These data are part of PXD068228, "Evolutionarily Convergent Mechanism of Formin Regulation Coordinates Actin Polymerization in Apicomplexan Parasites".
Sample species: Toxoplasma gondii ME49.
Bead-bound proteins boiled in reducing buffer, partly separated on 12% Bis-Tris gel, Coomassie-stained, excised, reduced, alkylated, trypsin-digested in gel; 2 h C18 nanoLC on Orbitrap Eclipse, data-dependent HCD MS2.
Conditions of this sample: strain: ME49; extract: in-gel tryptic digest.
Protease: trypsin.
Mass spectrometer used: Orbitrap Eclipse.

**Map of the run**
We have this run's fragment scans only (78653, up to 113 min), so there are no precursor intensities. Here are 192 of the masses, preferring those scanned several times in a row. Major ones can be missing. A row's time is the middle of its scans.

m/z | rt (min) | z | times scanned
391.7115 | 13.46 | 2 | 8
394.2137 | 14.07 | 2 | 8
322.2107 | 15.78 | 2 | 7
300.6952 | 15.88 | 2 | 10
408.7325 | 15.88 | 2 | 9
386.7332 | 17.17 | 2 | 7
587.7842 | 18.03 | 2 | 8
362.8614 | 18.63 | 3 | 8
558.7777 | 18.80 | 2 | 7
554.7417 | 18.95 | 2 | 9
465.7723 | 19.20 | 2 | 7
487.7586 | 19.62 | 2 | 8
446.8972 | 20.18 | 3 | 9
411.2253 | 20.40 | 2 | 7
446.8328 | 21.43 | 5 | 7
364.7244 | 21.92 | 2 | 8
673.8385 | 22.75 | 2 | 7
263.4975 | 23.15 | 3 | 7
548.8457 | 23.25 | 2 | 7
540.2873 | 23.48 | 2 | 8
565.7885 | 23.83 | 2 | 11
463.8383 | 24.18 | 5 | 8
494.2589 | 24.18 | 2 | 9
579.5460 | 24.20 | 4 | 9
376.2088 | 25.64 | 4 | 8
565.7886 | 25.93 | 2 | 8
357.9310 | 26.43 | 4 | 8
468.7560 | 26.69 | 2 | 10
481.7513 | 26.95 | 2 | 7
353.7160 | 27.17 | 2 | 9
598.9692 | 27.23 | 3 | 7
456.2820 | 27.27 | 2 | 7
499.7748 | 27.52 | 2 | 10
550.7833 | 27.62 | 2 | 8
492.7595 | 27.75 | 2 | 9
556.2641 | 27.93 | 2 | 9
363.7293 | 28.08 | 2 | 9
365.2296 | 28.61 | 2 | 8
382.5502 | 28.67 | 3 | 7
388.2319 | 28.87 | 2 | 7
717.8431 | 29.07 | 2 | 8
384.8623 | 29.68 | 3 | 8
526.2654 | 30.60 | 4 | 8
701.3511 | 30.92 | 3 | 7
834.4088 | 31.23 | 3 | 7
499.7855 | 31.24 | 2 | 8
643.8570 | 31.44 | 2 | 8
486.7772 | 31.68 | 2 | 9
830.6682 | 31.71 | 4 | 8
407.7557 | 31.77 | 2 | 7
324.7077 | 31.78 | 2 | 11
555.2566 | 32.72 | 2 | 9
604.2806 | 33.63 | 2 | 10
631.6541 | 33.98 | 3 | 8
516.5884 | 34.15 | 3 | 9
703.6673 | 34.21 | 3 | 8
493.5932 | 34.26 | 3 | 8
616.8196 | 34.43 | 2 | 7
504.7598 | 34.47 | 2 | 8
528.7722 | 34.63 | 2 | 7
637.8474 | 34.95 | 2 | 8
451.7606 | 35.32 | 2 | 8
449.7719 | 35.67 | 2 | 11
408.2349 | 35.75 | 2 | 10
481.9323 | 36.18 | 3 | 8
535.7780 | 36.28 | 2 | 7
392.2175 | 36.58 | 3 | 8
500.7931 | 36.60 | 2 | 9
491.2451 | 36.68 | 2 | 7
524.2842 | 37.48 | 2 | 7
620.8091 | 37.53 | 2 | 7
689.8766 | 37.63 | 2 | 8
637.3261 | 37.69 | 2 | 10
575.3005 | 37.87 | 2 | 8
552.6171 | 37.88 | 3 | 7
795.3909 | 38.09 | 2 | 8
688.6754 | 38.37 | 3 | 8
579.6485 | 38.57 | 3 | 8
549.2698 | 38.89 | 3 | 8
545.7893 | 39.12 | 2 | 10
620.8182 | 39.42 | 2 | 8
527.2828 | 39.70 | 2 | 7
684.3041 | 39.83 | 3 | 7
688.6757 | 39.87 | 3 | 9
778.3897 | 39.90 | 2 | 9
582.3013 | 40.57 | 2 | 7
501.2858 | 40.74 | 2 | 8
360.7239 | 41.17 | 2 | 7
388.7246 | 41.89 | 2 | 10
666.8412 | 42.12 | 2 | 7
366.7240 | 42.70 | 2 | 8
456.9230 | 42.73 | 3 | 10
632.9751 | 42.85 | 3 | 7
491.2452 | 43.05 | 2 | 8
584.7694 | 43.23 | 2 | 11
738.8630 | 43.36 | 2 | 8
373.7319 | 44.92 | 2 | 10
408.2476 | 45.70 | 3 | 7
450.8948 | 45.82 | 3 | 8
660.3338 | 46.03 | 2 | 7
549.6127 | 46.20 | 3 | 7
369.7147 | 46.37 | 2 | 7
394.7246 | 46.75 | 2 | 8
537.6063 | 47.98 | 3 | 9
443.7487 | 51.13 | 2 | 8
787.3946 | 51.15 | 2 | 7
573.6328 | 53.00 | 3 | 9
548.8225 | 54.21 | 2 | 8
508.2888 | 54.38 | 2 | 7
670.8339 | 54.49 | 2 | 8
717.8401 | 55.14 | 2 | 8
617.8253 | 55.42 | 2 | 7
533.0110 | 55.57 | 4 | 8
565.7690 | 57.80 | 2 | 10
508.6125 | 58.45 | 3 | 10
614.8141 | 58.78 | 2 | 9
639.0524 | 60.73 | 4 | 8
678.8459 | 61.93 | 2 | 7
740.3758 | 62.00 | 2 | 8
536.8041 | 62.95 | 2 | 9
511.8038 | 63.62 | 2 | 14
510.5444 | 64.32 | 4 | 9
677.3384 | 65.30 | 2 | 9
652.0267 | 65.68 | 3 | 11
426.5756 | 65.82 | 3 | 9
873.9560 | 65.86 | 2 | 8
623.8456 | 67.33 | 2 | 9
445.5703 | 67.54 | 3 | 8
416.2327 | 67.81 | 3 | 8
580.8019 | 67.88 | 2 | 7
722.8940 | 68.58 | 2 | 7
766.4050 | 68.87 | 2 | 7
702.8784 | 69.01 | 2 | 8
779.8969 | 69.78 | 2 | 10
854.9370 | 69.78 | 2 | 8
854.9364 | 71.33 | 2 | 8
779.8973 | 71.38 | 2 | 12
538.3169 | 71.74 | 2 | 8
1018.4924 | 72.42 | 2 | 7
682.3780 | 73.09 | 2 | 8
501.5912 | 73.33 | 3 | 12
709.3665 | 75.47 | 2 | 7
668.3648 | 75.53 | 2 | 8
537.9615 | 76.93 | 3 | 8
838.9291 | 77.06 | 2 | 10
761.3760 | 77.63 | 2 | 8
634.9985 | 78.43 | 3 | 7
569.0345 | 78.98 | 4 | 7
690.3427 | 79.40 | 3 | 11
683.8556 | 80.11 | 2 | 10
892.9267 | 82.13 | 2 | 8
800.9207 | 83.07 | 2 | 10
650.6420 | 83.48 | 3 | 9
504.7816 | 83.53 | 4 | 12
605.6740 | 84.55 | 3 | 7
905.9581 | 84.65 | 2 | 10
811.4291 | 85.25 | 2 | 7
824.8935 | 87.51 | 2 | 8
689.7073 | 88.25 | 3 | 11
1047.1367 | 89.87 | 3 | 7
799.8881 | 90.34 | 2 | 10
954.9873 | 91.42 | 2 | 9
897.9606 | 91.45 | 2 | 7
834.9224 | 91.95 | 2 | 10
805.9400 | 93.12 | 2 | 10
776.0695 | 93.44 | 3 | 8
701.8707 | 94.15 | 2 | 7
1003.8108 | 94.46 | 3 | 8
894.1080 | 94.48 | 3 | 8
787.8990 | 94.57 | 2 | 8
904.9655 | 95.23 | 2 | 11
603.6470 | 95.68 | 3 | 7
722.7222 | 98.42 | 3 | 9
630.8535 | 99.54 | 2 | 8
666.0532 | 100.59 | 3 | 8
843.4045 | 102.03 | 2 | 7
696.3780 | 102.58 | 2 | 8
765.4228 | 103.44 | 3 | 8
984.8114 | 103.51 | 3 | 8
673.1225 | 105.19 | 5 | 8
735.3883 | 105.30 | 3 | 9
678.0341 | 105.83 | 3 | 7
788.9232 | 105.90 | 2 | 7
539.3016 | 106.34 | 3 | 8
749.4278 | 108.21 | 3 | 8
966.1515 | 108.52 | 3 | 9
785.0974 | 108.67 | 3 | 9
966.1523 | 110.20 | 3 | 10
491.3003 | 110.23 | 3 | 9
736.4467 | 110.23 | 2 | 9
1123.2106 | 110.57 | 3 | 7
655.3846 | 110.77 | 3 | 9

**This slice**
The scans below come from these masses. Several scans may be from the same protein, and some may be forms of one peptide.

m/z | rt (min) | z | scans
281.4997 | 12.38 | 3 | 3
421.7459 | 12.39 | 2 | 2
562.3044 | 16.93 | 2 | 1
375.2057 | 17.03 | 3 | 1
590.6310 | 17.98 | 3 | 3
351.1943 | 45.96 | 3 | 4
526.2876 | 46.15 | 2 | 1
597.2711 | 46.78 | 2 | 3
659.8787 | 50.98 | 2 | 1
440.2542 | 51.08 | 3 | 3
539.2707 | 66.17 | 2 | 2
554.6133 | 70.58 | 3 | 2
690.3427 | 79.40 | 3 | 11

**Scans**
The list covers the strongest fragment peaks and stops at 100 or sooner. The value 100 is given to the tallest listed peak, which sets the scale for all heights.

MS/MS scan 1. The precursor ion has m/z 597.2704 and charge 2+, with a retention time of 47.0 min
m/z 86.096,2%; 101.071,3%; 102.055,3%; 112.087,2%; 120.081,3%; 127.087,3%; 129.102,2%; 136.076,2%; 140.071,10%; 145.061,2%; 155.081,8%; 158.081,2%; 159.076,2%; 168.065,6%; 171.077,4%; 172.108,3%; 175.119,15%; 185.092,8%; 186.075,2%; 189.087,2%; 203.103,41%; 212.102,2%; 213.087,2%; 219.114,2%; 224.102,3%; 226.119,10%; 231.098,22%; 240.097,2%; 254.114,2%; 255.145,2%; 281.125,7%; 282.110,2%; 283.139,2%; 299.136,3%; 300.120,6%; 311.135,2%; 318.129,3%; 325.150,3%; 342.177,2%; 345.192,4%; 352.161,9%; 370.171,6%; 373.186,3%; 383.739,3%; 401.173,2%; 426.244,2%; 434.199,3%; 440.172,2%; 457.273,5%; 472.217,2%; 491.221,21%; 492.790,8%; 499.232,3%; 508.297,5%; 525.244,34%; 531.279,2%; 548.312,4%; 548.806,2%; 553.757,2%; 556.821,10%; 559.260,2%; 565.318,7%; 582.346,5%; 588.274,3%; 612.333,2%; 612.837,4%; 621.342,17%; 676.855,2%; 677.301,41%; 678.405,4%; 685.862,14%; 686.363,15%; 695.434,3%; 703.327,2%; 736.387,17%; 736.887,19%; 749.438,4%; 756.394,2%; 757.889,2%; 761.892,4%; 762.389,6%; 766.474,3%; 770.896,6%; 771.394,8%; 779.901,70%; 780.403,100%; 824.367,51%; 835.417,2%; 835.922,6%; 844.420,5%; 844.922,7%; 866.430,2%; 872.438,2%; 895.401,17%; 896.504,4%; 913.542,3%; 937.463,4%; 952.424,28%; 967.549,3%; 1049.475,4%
Ranking:
#1 SGPGAFWGSGDR (secure)
Peak assignments: immonium R-NH3 = 112.09 | immonium F = 120.08 | b2 = 145.06 | y1 = 175.12 | int. GPG = 212.10 | b3-H2O = 224.10 | int. PGA = 226.12 | b4-H2O = 281.13 | int. GPGA = 283.14 | b4 = 299.14 | a5 = 342.18 | b5-H2O = 352.16 | b5 = 370.17 | int. PGAF = 373.19 | y4 = 434.20 | y5 = 491.22 | b6-H2O = 499.23 | y10^2+ = 525.24 | y11^2+ = 553.76 | prec-H2O^2+ = 588.27 | y6 = 677.30 | b7 = 703.33 | y7 = 824.37 | y8 = 895.40 | y9 = 952.42 | y10 = 1049.48

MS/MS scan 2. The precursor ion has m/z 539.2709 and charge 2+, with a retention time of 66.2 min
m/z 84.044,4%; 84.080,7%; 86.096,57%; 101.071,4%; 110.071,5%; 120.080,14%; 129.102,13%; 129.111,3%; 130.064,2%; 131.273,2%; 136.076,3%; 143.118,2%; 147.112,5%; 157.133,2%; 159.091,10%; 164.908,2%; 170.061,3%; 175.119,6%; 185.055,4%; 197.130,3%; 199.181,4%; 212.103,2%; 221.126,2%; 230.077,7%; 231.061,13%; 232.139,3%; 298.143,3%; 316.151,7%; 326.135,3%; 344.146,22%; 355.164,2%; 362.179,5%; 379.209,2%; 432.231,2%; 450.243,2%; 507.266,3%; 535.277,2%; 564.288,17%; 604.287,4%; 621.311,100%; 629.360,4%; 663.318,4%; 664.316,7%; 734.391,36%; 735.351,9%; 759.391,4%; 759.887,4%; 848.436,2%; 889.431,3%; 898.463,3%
Ranking:
#1 DDLLGGGAFGR (secure)
Peak assignments: immonium L/I = 86.10 | immonium F = 120.08 | y1 = 175.12 | b2 = 231.06 | y2 = 232.14 | a3 = 316.15 | b3-H2O = 326.14 | b3 = 344.15 | y3-NH3 = 362.18 | y3 = 379.21 | y4 = 450.24 | y5 = 507.27 | y6 = 564.29 | y7-NH3 = 604.29 | y7 = 621.31 | y8 = 734.39

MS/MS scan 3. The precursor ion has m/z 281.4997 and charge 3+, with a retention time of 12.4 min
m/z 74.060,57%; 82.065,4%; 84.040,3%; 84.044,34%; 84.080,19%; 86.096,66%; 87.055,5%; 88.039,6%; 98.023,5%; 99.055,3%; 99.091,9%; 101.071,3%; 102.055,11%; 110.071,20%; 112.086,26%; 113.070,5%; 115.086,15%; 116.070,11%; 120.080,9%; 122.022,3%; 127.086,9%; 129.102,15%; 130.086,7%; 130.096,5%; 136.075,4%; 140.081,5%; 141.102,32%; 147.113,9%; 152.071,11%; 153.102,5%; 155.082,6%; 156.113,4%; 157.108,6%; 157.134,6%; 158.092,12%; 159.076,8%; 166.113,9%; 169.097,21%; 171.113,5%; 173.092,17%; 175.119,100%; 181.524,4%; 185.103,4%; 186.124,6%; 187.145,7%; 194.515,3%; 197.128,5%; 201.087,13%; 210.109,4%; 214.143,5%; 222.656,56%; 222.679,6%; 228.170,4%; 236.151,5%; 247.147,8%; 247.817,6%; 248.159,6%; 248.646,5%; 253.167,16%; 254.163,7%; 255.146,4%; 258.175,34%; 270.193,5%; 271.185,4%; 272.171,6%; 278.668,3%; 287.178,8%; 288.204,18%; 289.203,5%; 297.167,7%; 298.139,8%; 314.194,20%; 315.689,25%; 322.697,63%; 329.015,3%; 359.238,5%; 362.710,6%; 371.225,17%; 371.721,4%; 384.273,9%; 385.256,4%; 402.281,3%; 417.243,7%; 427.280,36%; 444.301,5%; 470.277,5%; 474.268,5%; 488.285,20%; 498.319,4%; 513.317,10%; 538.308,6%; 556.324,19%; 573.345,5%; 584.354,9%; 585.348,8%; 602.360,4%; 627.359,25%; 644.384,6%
Ranking:
#1 TPAELRR (secure)
Peak assignments: a1 = 74.06 | immonium E-H2O = 84.04 | immonium L/I = 86.10 | immonium E = 102.06 | immonium R-NH3 = 112.09 | int. PA-CO = 141.10 | y1-H2O = 157.11 | y1-NH3 = 158.09 | y2^2+ = 166.11 | int. PA = 169.10 | a2 = 171.11 | int. AE-CO = 173.09 | y1 = 175.12 | int. AE = 201.09 | y3-NH3^2+ = 214.14 | y3^2+ = 222.66 | y6^3+ = 247.82 | int. LR = 270.19 | y4-NH3^2+ = 278.67 | y4^2+ = 287.18 | int. PAE = 298.14 | y2-NH3 = 314.19 | y5^2+ = 322.70 | y6-NH3^2+ = 362.71 | y6^2+ = 371.23 | y3-NH3 = 427.28 | y3 = 444.30 | y4-NH3 = 556.32 | y4 = 573.35 | y5-NH3 = 627.36 | y5 = 644.38

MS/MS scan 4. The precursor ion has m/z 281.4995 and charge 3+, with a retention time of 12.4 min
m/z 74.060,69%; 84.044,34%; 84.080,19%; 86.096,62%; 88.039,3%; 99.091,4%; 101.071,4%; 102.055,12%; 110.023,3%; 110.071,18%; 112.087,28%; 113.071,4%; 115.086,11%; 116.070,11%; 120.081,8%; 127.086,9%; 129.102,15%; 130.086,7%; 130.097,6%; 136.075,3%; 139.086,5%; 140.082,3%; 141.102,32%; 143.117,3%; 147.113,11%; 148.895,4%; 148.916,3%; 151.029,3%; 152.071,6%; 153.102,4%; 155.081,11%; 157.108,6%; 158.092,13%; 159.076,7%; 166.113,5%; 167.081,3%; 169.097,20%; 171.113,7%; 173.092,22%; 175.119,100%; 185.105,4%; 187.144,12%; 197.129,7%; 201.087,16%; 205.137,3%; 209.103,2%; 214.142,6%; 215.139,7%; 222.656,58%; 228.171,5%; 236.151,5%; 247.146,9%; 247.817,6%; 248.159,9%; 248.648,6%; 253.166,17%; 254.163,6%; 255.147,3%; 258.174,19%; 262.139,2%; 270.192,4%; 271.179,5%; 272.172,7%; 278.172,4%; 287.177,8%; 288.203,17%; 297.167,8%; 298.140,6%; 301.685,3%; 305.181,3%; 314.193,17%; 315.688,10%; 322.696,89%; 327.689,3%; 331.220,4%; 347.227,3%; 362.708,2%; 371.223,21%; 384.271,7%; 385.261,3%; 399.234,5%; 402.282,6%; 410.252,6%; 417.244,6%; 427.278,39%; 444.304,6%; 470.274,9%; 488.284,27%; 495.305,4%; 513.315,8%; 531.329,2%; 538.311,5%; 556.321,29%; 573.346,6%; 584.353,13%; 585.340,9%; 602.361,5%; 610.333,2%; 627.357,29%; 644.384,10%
The same precursor as scan 3 and at about the same time. The peaks in common include scan 3's y3, y3^2+, y4, y4^2+, y5, y5^2+, y6^2+ and y6^3+.
Ranking:
#1 TPAELRR (secure)
Peak assignments: a1 = 74.06 | immonium E-H2O = 84.04 | immonium L/I = 86.10 | immonium E = 102.06 | immonium R-NH3 = 112.09 | int. PA-CO = 141.10 | y1-H2O = 157.11 | y1-NH3 = 158.09 | y2^2+ = 166.11 | int. PA = 169.10 | a2 = 171.11 | int. AE-CO = 173.09 | y1 = 175.12 | int. AE = 201.09 | y3-NH3^2+ = 214.14 | y3^2+ = 222.66 | y6^3+ = 247.82 | int. LR = 270.19 | y4-H2O^2+ = 278.17 | y4^2+ = 287.18 | int. PAE = 298.14 | y2-NH3 = 314.19 | y5^2+ = 322.70 | y2 = 331.22 | y6-NH3^2+ = 362.71 | y6^2+ = 371.22 | int. ELR = 399.23 | y3-NH3 = 427.28 | y3 = 444.30 | int. AELR = 470.27 | y4-NH3 = 556.32 | y4 = 573.35 | y5-NH3 = 627.36 | y5 = 644.38

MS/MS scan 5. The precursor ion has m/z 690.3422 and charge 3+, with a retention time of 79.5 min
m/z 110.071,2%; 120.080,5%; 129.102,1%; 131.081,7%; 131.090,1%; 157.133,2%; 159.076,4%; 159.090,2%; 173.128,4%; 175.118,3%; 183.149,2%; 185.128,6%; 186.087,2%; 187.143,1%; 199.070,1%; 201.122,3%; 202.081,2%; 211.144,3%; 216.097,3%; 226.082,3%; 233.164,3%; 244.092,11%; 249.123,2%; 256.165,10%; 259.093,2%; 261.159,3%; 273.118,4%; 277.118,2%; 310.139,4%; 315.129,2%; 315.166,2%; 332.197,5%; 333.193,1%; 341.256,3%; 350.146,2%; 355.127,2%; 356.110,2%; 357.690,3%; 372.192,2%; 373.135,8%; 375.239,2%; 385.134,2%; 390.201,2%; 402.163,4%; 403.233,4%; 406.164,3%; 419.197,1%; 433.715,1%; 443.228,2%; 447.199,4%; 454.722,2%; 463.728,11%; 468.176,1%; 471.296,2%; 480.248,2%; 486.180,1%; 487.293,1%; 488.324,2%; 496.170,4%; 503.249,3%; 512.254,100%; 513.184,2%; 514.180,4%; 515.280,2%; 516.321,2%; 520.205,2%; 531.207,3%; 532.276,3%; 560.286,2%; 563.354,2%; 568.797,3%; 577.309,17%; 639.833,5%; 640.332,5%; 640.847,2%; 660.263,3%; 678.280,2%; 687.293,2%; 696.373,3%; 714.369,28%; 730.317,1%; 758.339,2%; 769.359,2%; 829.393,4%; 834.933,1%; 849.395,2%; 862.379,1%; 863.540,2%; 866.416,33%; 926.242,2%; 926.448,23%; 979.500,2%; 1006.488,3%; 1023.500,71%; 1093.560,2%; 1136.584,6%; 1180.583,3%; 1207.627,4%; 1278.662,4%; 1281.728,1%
Ranking:
#1 SANEEFLAALPPDHPFASR (secure)
Peak assignments: immonium H = 110.07 | immonium F = 120.08 | a2 = 131.08 | int. LA-CO = 157.13 | b2 = 159.08 | y1 = 175.12 | int. LP-CO = 183.15 | int. LA = 185.13 | int. AN = 186.09 | int. LP = 211.14 | int. NE-CO = 216.10 | int. NE-H2O = 226.08 | int. FL-CO = 233.16 | int. NE = 244.09 | int. EF-CO = 249.12 | int. LAA = 256.17 | int. EE = 259.09 | int. FL = 261.16 | b3 = 273.12 | int. EF = 277.12 | int. PPD = 310.14 | int. ANE = 315.13 | int. FLA = 332.20 | y3 = 333.19 | int. PDH = 350.15 | int. NEE-H2O = 355.13 | y6^2+ = 357.69 | int. EFL-H2O = 372.19 | int. NEE = 373.14 | b4-NH3 = 385.13 | int. EFL = 390.20 | b4 = 402.16 | int. FLAA = 403.23 | int. EEF = 406.16 | int. PPDH = 447.20 | y8-H2O^2+ = 454.72 | y8^2+ = 463.73 | y4 = 480.25 | y9-H2O^2+ = 503.25 | y9^2+ = 512.25 | b5-H2O = 513.18 | b5-NH3 = 514.18 | int. NEEF = 520.21 | b5 = 531.21 | y5-NH3 = 560.29 | y10^2+ = 568.80 | y5 = 577.31 | y12^2+ = 639.83 | y12^2+ isotope = 640.33 | b6-H2O = 660.26 | b6 = 678.28 | y13^2+ = 696.37 | y6 = 714.37 | y7 = 829.39 | b8 = 862.38 | y8 = 926.45 | y9-NH3 = 1006.49 | y9 = 1023.50 | y10 = 1136.58 | y11 = 1207.63 | y12 = 1278.66

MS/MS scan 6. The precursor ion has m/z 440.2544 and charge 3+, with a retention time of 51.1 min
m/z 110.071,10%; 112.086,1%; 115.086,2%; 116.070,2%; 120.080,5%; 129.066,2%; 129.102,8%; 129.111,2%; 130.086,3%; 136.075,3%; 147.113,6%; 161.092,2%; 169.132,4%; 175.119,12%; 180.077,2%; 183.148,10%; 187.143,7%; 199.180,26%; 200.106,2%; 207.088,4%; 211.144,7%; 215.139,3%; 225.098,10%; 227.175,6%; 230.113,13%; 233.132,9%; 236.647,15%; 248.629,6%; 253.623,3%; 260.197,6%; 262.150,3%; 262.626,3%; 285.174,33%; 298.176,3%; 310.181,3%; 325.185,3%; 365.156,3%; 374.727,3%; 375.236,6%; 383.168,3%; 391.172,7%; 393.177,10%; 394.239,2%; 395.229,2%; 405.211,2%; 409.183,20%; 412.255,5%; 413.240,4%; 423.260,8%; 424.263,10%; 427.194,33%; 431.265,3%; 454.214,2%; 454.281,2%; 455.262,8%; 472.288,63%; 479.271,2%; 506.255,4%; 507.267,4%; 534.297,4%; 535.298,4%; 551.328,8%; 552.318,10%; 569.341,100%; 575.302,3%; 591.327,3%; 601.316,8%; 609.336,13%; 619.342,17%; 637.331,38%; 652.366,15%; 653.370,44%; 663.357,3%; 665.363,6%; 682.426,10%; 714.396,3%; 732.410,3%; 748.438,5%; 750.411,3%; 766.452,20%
Ranking:
#1 HSTTPLLPPLSR (secure)
Peak assignments: immonium H = 110.07 | immonium R-NH3 = 112.09 | y1 = 175.12 | int. PL-CO = 183.15 | int. LL-CO = 199.18 | b2-H2O = 207.09 | int. PL = 211.14 | b2 = 225.10 | int. LL = 227.18 | y4^2+ = 236.65 | b5-H2O^2+ = 253.62 | y2 = 262.15 | b5^2+ = 262.63 | y5^2+ = 285.17 | int. PLS = 298.18 | y3 = 375.24 | int. PPLS = 395.23 | b4-H2O = 409.18 | int. TTPL = 413.24 | b4 = 427.19 | y4-H2O = 454.28 | y4-NH3 = 455.26 | y4 = 472.29 | y5-H2O = 551.33 | y5-NH3 = 552.32 | y5 = 569.34 | a6 = 609.34 | b6 = 637.33 | y6 = 682.43 | b7-H2O = 732.41 | b7 = 750.41

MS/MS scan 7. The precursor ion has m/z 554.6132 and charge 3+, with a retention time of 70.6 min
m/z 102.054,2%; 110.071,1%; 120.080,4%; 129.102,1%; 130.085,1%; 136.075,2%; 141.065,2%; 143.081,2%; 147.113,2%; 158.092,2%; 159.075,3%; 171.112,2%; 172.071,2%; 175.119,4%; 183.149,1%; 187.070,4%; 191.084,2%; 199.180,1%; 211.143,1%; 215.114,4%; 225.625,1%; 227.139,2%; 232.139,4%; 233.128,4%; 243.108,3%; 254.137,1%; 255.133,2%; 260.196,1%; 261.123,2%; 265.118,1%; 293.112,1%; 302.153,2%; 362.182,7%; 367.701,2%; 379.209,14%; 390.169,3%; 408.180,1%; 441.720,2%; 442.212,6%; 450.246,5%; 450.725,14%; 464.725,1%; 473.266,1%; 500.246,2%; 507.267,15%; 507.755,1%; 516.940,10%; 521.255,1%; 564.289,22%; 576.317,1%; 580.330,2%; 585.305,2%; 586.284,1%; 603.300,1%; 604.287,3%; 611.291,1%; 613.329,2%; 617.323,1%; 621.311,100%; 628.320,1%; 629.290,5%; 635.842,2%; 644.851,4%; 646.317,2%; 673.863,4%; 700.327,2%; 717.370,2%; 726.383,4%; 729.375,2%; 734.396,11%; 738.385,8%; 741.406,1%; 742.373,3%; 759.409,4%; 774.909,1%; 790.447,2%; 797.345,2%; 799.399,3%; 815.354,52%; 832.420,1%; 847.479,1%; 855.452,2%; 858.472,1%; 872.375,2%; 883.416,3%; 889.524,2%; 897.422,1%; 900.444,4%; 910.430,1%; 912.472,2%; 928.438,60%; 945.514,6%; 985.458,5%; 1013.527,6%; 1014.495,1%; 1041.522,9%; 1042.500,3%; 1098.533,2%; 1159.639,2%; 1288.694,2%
Relative to scan 2, this peptide measures about 584.29 Da heavier. The peaks in common include that scan's y1, y2, y3, y4, y5, y6, y7 and y8. Shifted by that mass: that scan's b2 to 815.35 (b7 here), b3 to 928.44 (b8 here).
Ranking:
#1 GEELRDDLLGGGAFGR (secure)
Peak assignments: immonium E = 102.05 | immonium F = 120.08 | y1-NH3 = 158.09 | a2 = 159.08 | int. LG = 171.11 | int. GGG = 172.07 | y1 = 175.12 | b2 = 187.07 | y2-NH3 = 215.11 | y4^2+ = 225.63 | y2 = 232.14 | int. GGGA = 243.11 | y5^2+ = 254.14 | y3-NH3 = 362.18 | y8^2+ = 367.70 | y3 = 379.21 | b7^2+ = 408.18 | y4 = 450.25 | b8^2+ = 464.73 | int. LRDD = 500.25 | y5 = 507.27 | y6 = 564.29 | b5 = 585.31 | y7-NH3 = 604.29 | y12^2+ = 617.32 | y7 = 621.31 | y13^2+ = 673.86 | b6 = 700.33 | y8-NH3 = 717.37 | y14-H2O^2+ = 729.38 | y8 = 734.40 | y14^2+ = 738.39 | b7-H2O = 797.35 | b7 = 815.35 | y9 = 847.48 | a8 = 900.44 | b8-H2O = 910.43 | b8 = 928.44 | a9 = 1013.53 | b9 = 1041.52 | b10 = 1098.53

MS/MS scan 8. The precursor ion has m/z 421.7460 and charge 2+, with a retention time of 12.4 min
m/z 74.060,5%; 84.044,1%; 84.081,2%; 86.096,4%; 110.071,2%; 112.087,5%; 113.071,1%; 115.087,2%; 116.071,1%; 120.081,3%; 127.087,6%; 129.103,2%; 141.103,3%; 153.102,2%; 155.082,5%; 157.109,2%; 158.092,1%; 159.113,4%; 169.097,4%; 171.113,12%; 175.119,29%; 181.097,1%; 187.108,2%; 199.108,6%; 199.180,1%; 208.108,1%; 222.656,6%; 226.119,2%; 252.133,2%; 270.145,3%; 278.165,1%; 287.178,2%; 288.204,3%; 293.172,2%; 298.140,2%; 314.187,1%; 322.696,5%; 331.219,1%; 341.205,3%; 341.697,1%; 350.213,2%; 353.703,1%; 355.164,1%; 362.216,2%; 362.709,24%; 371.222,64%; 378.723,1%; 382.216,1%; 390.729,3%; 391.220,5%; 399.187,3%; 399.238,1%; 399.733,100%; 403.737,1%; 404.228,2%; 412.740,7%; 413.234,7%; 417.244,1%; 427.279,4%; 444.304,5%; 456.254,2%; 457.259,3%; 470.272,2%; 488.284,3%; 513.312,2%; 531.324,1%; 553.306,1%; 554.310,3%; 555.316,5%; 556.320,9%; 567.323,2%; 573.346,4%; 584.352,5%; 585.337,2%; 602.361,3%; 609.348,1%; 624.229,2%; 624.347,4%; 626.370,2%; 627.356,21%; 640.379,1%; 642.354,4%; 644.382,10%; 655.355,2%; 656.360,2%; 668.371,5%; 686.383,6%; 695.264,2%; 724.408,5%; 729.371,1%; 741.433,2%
Same neutral mass as scan 3, at another charge and at about the same time. Recurring here: scan 3's y1, y3, y4, y4^2+, y5, y5^2+ and y6^2+.
Ranking:
#1 TPAELRR (secure)
Peak assignments: a1 = 74.06 | immonium E-H2O = 84.04 | immonium L/I = 86.10 | immonium R-NH3 = 112.09 | int. PA-CO = 141.10 | y1-H2O = 157.11 | y1-NH3 = 158.09 | int. PA = 169.10 | a2 = 171.11 | y1 = 175.12 | b2-H2O = 181.10 | b2 = 199.11 | b3-H2O = 252.13 | b3 = 270.15 | y4^2+ = 287.18 | int. PAE = 298.14 | y5^2+ = 322.70 | y2 = 331.22 | y6-H2O^2+ = 362.22 | y6-NH3^2+ = 362.71 | y6^2+ = 371.22 | b4 = 399.19 | int. ELR = 399.24 | prec-H2O^2+ = 412.74 | prec-NH3^2+ = 413.23 | y3-NH3 = 427.28 | y3 = 444.30 | int. AELR = 470.27 | y4-NH3 = 556.32 | int. PAELR = 567.32 | y4 = 573.35 | y5-H2O = 626.37 | y5-NH3 = 627.36 | a6 = 640.38 | y5 = 644.38 | b6 = 668.37 | y6-NH3 = 724.41 | y6 = 741.43

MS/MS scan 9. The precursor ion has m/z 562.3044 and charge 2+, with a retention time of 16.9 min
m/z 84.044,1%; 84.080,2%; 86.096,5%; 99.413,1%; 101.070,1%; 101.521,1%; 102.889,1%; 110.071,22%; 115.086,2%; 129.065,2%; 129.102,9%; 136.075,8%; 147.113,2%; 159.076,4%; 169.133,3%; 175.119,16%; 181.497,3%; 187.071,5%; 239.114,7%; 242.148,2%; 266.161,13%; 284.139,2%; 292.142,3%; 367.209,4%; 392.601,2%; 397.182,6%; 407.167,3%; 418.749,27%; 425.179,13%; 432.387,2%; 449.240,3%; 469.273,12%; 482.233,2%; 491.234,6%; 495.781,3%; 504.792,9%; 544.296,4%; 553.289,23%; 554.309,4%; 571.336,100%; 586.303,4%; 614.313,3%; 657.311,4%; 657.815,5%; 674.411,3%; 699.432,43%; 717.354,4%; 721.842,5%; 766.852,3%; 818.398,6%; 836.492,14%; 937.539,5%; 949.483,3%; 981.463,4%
Ranking:
#1 DATHKPWLR (secure)
Peak assignments: immonium K-NH3 = 84.08 | immonium L/I = 86.10 | immonium H = 110.07 | a2 = 159.08 | y1 = 175.12 | b2 = 187.07 | int. TH = 239.11 | int. HK = 266.16 | int. PW = 284.14 | int. THK = 367.21 | a4 = 397.18 | b4-H2O = 407.17 | y6^2+ = 418.75 | b4 = 425.18 | y7^2+ = 469.27 | y8-H2O^2+ = 495.78 | y8^2+ = 504.79 | y4-NH3 = 554.31 | y4 = 571.34 | y5 = 699.43 | b7-H2O = 818.40 | y6 = 836.49 | y7 = 937.54 | b8 = 949.48

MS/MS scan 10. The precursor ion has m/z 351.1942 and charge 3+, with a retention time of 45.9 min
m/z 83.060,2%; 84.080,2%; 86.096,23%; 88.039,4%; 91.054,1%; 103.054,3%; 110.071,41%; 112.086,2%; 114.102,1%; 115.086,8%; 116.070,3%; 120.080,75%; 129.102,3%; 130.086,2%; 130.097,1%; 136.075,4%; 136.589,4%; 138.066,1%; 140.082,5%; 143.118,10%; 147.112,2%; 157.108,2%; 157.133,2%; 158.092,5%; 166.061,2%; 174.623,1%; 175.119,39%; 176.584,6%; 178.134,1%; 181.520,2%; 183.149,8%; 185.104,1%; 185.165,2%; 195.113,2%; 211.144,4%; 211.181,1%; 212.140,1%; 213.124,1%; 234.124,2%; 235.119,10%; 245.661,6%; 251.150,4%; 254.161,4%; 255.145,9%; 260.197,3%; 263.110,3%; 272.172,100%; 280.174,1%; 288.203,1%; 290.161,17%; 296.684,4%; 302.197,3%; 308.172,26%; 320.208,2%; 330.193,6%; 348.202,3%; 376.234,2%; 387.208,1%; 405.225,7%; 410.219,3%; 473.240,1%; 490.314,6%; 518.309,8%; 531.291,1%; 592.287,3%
Ranking:
#1 GLHPLFDPR (secure)
Peak assignments: immonium L/I = 86.10 | immonium D = 88.04 | immonium H = 110.07 | immonium R-NH3 = 112.09 | immonium F = 120.08 | y2^2+ = 136.59 | a2 = 143.12 | y1-H2O = 157.11 | y1-NH3 = 158.09 | y1 = 175.12 | int. PL-CO = 183.15 | int. PL = 211.14 | int. HP = 235.12 | int. LH = 251.15 | y2-H2O = 254.16 | y2-NH3 = 255.15 | y2 = 272.17 | a3 = 280.17 | b3-H2O = 290.16 | b3 = 308.17 | int. LHP = 348.20 | b4 = 405.23 | int. PLFD = 473.24 | a5 = 490.31 | b5 = 518.31

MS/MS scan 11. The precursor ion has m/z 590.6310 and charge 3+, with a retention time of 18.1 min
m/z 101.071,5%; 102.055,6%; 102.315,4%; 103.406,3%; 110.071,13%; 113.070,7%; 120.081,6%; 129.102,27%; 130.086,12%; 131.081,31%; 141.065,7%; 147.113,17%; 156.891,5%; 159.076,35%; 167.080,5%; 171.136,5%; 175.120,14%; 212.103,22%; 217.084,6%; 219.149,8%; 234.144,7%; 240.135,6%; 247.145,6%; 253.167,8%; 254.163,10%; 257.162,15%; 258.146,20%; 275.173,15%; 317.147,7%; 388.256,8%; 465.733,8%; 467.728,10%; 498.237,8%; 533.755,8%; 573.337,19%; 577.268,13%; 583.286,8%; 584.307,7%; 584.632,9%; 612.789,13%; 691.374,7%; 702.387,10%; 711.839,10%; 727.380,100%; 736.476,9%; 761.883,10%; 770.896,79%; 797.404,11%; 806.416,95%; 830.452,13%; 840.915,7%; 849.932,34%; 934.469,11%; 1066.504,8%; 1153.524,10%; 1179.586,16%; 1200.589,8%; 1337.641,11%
Ranking:
#1 ASASPRPGSEGAENALQK (secure)
Peak assignments: immonium Q = 101.07 | immonium E = 102.06 | y1-H2O = 129.10 | y1-NH3 = 130.09 | a2 = 131.08 | b2-H2O = 141.07 | y1 = 147.11 | b2 = 159.08 | b3-H2O = 212.10 | int. SE = 217.08 | int. PR = 254.16 | y2-H2O = 257.16 | y2-NH3 = 258.15 | y2 = 275.17 | b4 = 317.15 | y3 = 388.26 | y5 = 573.34 | prec-H2O^3+ = 584.63 | y6 = 702.39 | y14^2+ = 727.38 | y15-H2O^2+ = 761.88 | y15^2+ = 770.90 | y16-H2O^2+ = 797.40 | y16^2+ = 806.42 | y8 = 830.45 | y17-H2O^2+ = 840.92 | y17^2+ = 849.93 | y12 = 1200.59

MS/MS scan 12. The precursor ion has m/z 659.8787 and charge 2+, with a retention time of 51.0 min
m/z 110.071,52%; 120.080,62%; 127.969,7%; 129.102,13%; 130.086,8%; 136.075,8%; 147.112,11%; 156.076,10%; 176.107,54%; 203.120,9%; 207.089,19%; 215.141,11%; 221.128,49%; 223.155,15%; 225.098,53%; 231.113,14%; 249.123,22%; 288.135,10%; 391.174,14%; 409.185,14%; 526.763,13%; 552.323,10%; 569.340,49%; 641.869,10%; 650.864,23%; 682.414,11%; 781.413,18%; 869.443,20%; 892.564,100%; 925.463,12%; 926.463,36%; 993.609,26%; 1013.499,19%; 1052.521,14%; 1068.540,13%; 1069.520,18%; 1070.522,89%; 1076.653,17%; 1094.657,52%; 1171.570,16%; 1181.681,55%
Ranking:
#1 HSTTPLLPPLSR (secure)
Peak assignments: immonium H = 110.07 | b2-H2O = 207.09 | b2 = 225.10 | b4-H2O = 409.19 | y5 = 569.34 | y8 = 892.56 | y9 = 993.61 | y10-H2O = 1076.65 | y10 = 1094.66 | y11 = 1181.68
Likely co-fragmented peptide: FTGSVMPSTYTK, 2+, precursor 659.82. Ions: y1 = 147.11 | b2 = 249.12 | y8 = 926.46 | y9 = 1013.50 | y10 = 1070.52 | y11 = 1171.57

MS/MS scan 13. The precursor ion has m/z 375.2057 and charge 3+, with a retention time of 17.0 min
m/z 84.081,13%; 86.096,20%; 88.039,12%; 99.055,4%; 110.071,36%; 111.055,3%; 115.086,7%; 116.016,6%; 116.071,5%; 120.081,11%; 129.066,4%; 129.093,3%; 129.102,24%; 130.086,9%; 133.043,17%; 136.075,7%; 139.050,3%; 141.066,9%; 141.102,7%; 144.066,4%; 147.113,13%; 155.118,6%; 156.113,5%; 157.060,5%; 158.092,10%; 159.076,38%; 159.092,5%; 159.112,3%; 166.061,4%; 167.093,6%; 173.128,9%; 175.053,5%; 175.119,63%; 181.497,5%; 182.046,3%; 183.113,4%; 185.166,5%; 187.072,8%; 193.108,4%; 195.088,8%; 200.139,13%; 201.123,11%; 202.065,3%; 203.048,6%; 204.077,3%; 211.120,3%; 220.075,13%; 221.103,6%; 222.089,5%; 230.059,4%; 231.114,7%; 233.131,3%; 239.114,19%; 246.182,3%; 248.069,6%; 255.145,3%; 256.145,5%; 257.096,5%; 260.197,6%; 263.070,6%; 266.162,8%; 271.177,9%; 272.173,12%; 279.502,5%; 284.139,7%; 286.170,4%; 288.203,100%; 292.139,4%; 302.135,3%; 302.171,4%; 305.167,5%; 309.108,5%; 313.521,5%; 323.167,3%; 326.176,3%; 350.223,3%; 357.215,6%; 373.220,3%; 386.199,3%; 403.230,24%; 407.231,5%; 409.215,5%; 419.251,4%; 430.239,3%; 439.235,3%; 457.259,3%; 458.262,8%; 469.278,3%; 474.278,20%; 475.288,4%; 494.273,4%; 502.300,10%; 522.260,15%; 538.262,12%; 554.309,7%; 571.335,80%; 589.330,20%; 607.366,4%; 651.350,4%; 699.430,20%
The same neutral mass as scan 9, in a different charge state and at about the same time. Shared peaks include that scan's b2, y1, y4, y5 and y7^2+.
Ranking:
#1 DATHKPWLR (secure)
Peak assignments: immonium K-NH3 = 84.08 | immonium L/I = 86.10 | a1 = 88.04 | immonium H = 110.07 | y1-NH3 = 158.09 | a2 = 159.08 | immonium W = 159.09 | y1 = 175.12 | b2 = 187.07 | int. TH-CO = 211.12 | int. TH-H2O = 221.10 | int. TH = 239.11 | int. PW-CO = 256.15 | int. HK = 266.16 | y2-NH3 = 271.18 | y6^3+ = 279.50 | int. PW = 284.14 | y4^2+ = 286.17 | y2 = 288.20 | y5^2+ = 350.22 | y3-NH3 = 457.26 | y7^2+ = 469.28 | y3 = 474.28 | y4-NH3 = 554.31 | y4 = 571.34 | y5 = 699.43

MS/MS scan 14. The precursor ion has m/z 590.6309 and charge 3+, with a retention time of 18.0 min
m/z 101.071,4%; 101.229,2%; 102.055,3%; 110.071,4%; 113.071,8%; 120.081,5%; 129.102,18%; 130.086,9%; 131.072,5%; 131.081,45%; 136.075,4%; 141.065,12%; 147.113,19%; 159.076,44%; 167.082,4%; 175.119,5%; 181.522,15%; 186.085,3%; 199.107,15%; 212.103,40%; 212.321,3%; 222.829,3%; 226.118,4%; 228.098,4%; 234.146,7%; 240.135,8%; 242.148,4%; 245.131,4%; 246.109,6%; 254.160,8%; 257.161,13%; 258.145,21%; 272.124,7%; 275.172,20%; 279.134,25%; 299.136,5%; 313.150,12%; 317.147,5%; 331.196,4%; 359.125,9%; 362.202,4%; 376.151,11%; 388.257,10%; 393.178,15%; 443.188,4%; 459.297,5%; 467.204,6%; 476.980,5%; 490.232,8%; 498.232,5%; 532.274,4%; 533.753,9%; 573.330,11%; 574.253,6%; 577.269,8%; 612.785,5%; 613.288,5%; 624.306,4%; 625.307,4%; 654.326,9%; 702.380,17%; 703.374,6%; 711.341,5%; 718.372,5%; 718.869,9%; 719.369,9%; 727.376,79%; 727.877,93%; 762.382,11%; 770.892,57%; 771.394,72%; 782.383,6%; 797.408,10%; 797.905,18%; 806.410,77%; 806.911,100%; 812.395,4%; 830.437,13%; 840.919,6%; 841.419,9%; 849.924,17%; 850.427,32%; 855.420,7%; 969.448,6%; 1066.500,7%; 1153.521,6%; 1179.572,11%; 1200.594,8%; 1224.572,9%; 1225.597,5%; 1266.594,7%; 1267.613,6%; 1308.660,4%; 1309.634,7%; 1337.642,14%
The same precursor as scan 11 and at about the same time. The peaks in common include scan 11's y5, y6, y8, y12, y14^2+, y15^2+, y16^2+ and y17^2+.
Ranking:
#1 ASASPRPGSEGAENALQK (secure)
Peak assignments: immonium Q = 101.07 | immonium E = 102.06 | y1-H2O = 129.10 | y1-NH3 = 130.09 | a2 = 131.08 | b2-H2O = 141.07 | y1 = 147.11 | b2 = 159.08 | b3-H2O = 212.10 | int. SAS-H2O = 228.10 | int. SAS = 246.11 | int. PR = 254.16 | y2-H2O = 257.16 | y2-NH3 = 258.15 | y2 = 275.17 | b4-H2O = 299.14 | b4 = 317.15 | y3 = 388.26 | y4 = 459.30 | b11-H2O^2+ = 490.23 | y5 = 573.33 | y6 = 702.38 | y14-H2O^2+ = 718.37 | y14-NH3^2+ = 718.87 | y14-NH3^2+ isotope = 719.37 | y14^2+ = 727.38 | y14^2+ isotope = 727.88 | y15-NH3^2+ = 762.38 | y15^2+ = 770.89 | y15^2+ isotope = 771.39 | y16-H2O^2+ = 797.41 | y16-NH3^2+ = 797.91 | y16^2+ = 806.41 | y16^2+ isotope = 806.91 | b17^2+ = 812.40 | y8 = 830.44 | y17-H2O^2+ = 840.92 | y17-NH3^2+ = 841.42 | y17^2+ = 849.92 | y17^2+ isotope = 850.43 | y12 = 1200.59

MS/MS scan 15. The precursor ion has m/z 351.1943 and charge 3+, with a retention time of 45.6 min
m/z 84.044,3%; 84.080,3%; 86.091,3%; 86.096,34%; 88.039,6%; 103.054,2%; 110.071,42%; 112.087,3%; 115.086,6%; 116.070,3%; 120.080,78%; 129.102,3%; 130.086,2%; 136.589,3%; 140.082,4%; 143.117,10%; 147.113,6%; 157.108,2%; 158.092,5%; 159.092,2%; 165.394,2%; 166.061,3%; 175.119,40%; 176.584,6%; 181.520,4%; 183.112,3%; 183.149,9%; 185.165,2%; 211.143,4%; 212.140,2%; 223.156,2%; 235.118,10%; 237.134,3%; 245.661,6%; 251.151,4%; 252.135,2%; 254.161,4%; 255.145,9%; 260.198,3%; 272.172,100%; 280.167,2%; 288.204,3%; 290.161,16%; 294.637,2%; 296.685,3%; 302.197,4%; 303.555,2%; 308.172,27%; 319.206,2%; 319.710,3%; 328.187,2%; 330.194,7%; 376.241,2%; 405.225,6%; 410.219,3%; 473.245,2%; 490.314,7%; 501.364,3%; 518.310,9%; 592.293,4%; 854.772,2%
Same precursor as scan 10 and at about the same time. Recurring here: scan 10's b3, b4, b5, y1, y2 and y2^2+.
Ranking:
#1 GLHPLFDPR (secure)
Peak assignments: immonium L/I = 86.10 | immonium D = 88.04 | immonium H = 110.07 | immonium R-NH3 = 112.09 | immonium F = 120.08 | y2^2+ = 136.59 | a2 = 143.12 | y1-H2O = 157.11 | y1-NH3 = 158.09 | y1 = 175.12 | int. PL-CO = 183.15 | int. PL = 211.14 | int. LH-CO = 223.16 | int. HP = 235.12 | int. LH = 251.15 | y2-H2O = 254.16 | y2-NH3 = 255.15 | y2 = 272.17 | b3-H2O = 290.16 | b3 = 308.17 | b4 = 405.23 | a5 = 490.31 | b5 = 518.31

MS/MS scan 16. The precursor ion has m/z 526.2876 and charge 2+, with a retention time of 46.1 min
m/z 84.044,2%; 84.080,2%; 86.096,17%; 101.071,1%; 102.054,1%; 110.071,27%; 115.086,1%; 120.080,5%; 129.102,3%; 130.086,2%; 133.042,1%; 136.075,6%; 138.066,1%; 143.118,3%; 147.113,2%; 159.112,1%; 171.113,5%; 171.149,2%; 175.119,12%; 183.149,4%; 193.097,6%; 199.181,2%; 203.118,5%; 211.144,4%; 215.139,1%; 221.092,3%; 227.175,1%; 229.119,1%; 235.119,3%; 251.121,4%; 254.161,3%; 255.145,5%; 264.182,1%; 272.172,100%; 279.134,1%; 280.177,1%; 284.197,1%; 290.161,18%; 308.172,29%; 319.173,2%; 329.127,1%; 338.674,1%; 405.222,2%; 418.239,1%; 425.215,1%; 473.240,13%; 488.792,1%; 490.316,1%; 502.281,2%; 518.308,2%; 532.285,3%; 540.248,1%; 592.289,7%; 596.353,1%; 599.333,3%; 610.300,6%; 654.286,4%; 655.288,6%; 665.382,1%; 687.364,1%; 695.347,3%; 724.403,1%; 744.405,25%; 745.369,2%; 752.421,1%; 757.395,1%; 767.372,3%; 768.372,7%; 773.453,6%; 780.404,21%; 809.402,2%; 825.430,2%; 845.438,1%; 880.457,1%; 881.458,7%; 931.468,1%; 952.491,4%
Same neutral mass as scan 10, in a different charge state and at about the same time. Shared peaks include that scan's b3, b4, b5, y1 and y2.
Ranking:
#1 GLHPLFDPR (secure)
Peak assignments: immonium L/I = 86.10 | immonium H = 110.07 | immonium F = 120.08 | a2 = 143.12 | b2 = 171.11 | y1 = 175.12 | int. PL-CO = 183.15 | b4^2+ = 203.12 | int. PL = 211.14 | int. HP = 235.12 | y2-H2O = 254.16 | y2-NH3 = 255.15 | y2 = 272.17 | a3 = 280.18 | b3-H2O = 290.16 | b3 = 308.17 | b4 = 405.22 | int. PLFD = 473.24 | a5 = 490.32 | b5 = 518.31 | b6 = 665.38 | y6 = 744.41 | b7 = 780.40 | y7 = 881.46
Likely co-fragmented peptide: GYIPLSAHSTAASSASPHFAK, 4+, precursor 525.77. Ions: y1 = 147.11 | b2 = 221.09 | y4 = 502.28 | y5 = 599.33 | y7 = 757.40 | y9 = 931.47

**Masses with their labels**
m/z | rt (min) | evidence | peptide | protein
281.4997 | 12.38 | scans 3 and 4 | TPAELRR | SAP18
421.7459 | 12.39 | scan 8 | TPAELRR | SAP18
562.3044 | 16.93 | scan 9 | DATHKPWLR | SAP18
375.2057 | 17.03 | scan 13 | DATHKPWLR | SAP18
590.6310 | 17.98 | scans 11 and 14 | ASASPRPGSEGAENALQK | SAP18
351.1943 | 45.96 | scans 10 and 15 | GLHPLFDPR | SAP18
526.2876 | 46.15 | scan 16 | GLHPLFDPR | SAP18
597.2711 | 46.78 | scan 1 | SGPGAFWGSGDR | SAP18
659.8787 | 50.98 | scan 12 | HSTTPLLPPLSR | SAP18
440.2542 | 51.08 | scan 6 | HSTTPLLPPLSR | SAP18
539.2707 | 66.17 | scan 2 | DDLLGGGAFGR | SAP18
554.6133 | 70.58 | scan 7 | GEELRDDLLGGGAFGR | SAP18
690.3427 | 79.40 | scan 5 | SANEEFLAALPPDHPFASR | SAP18

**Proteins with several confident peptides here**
- Scans 1, 2, 3, 4, 5, 6, 7, 8, 9, 10, 11, 12, 13, 14, 15 and 16: 9 peptides of Sin3-associated polypeptide SAP18 (SAP18, S8F3I3). These scans cover residues 78-95, 136-144, 330-348, 353-392 and 410-425 of its 868 residues.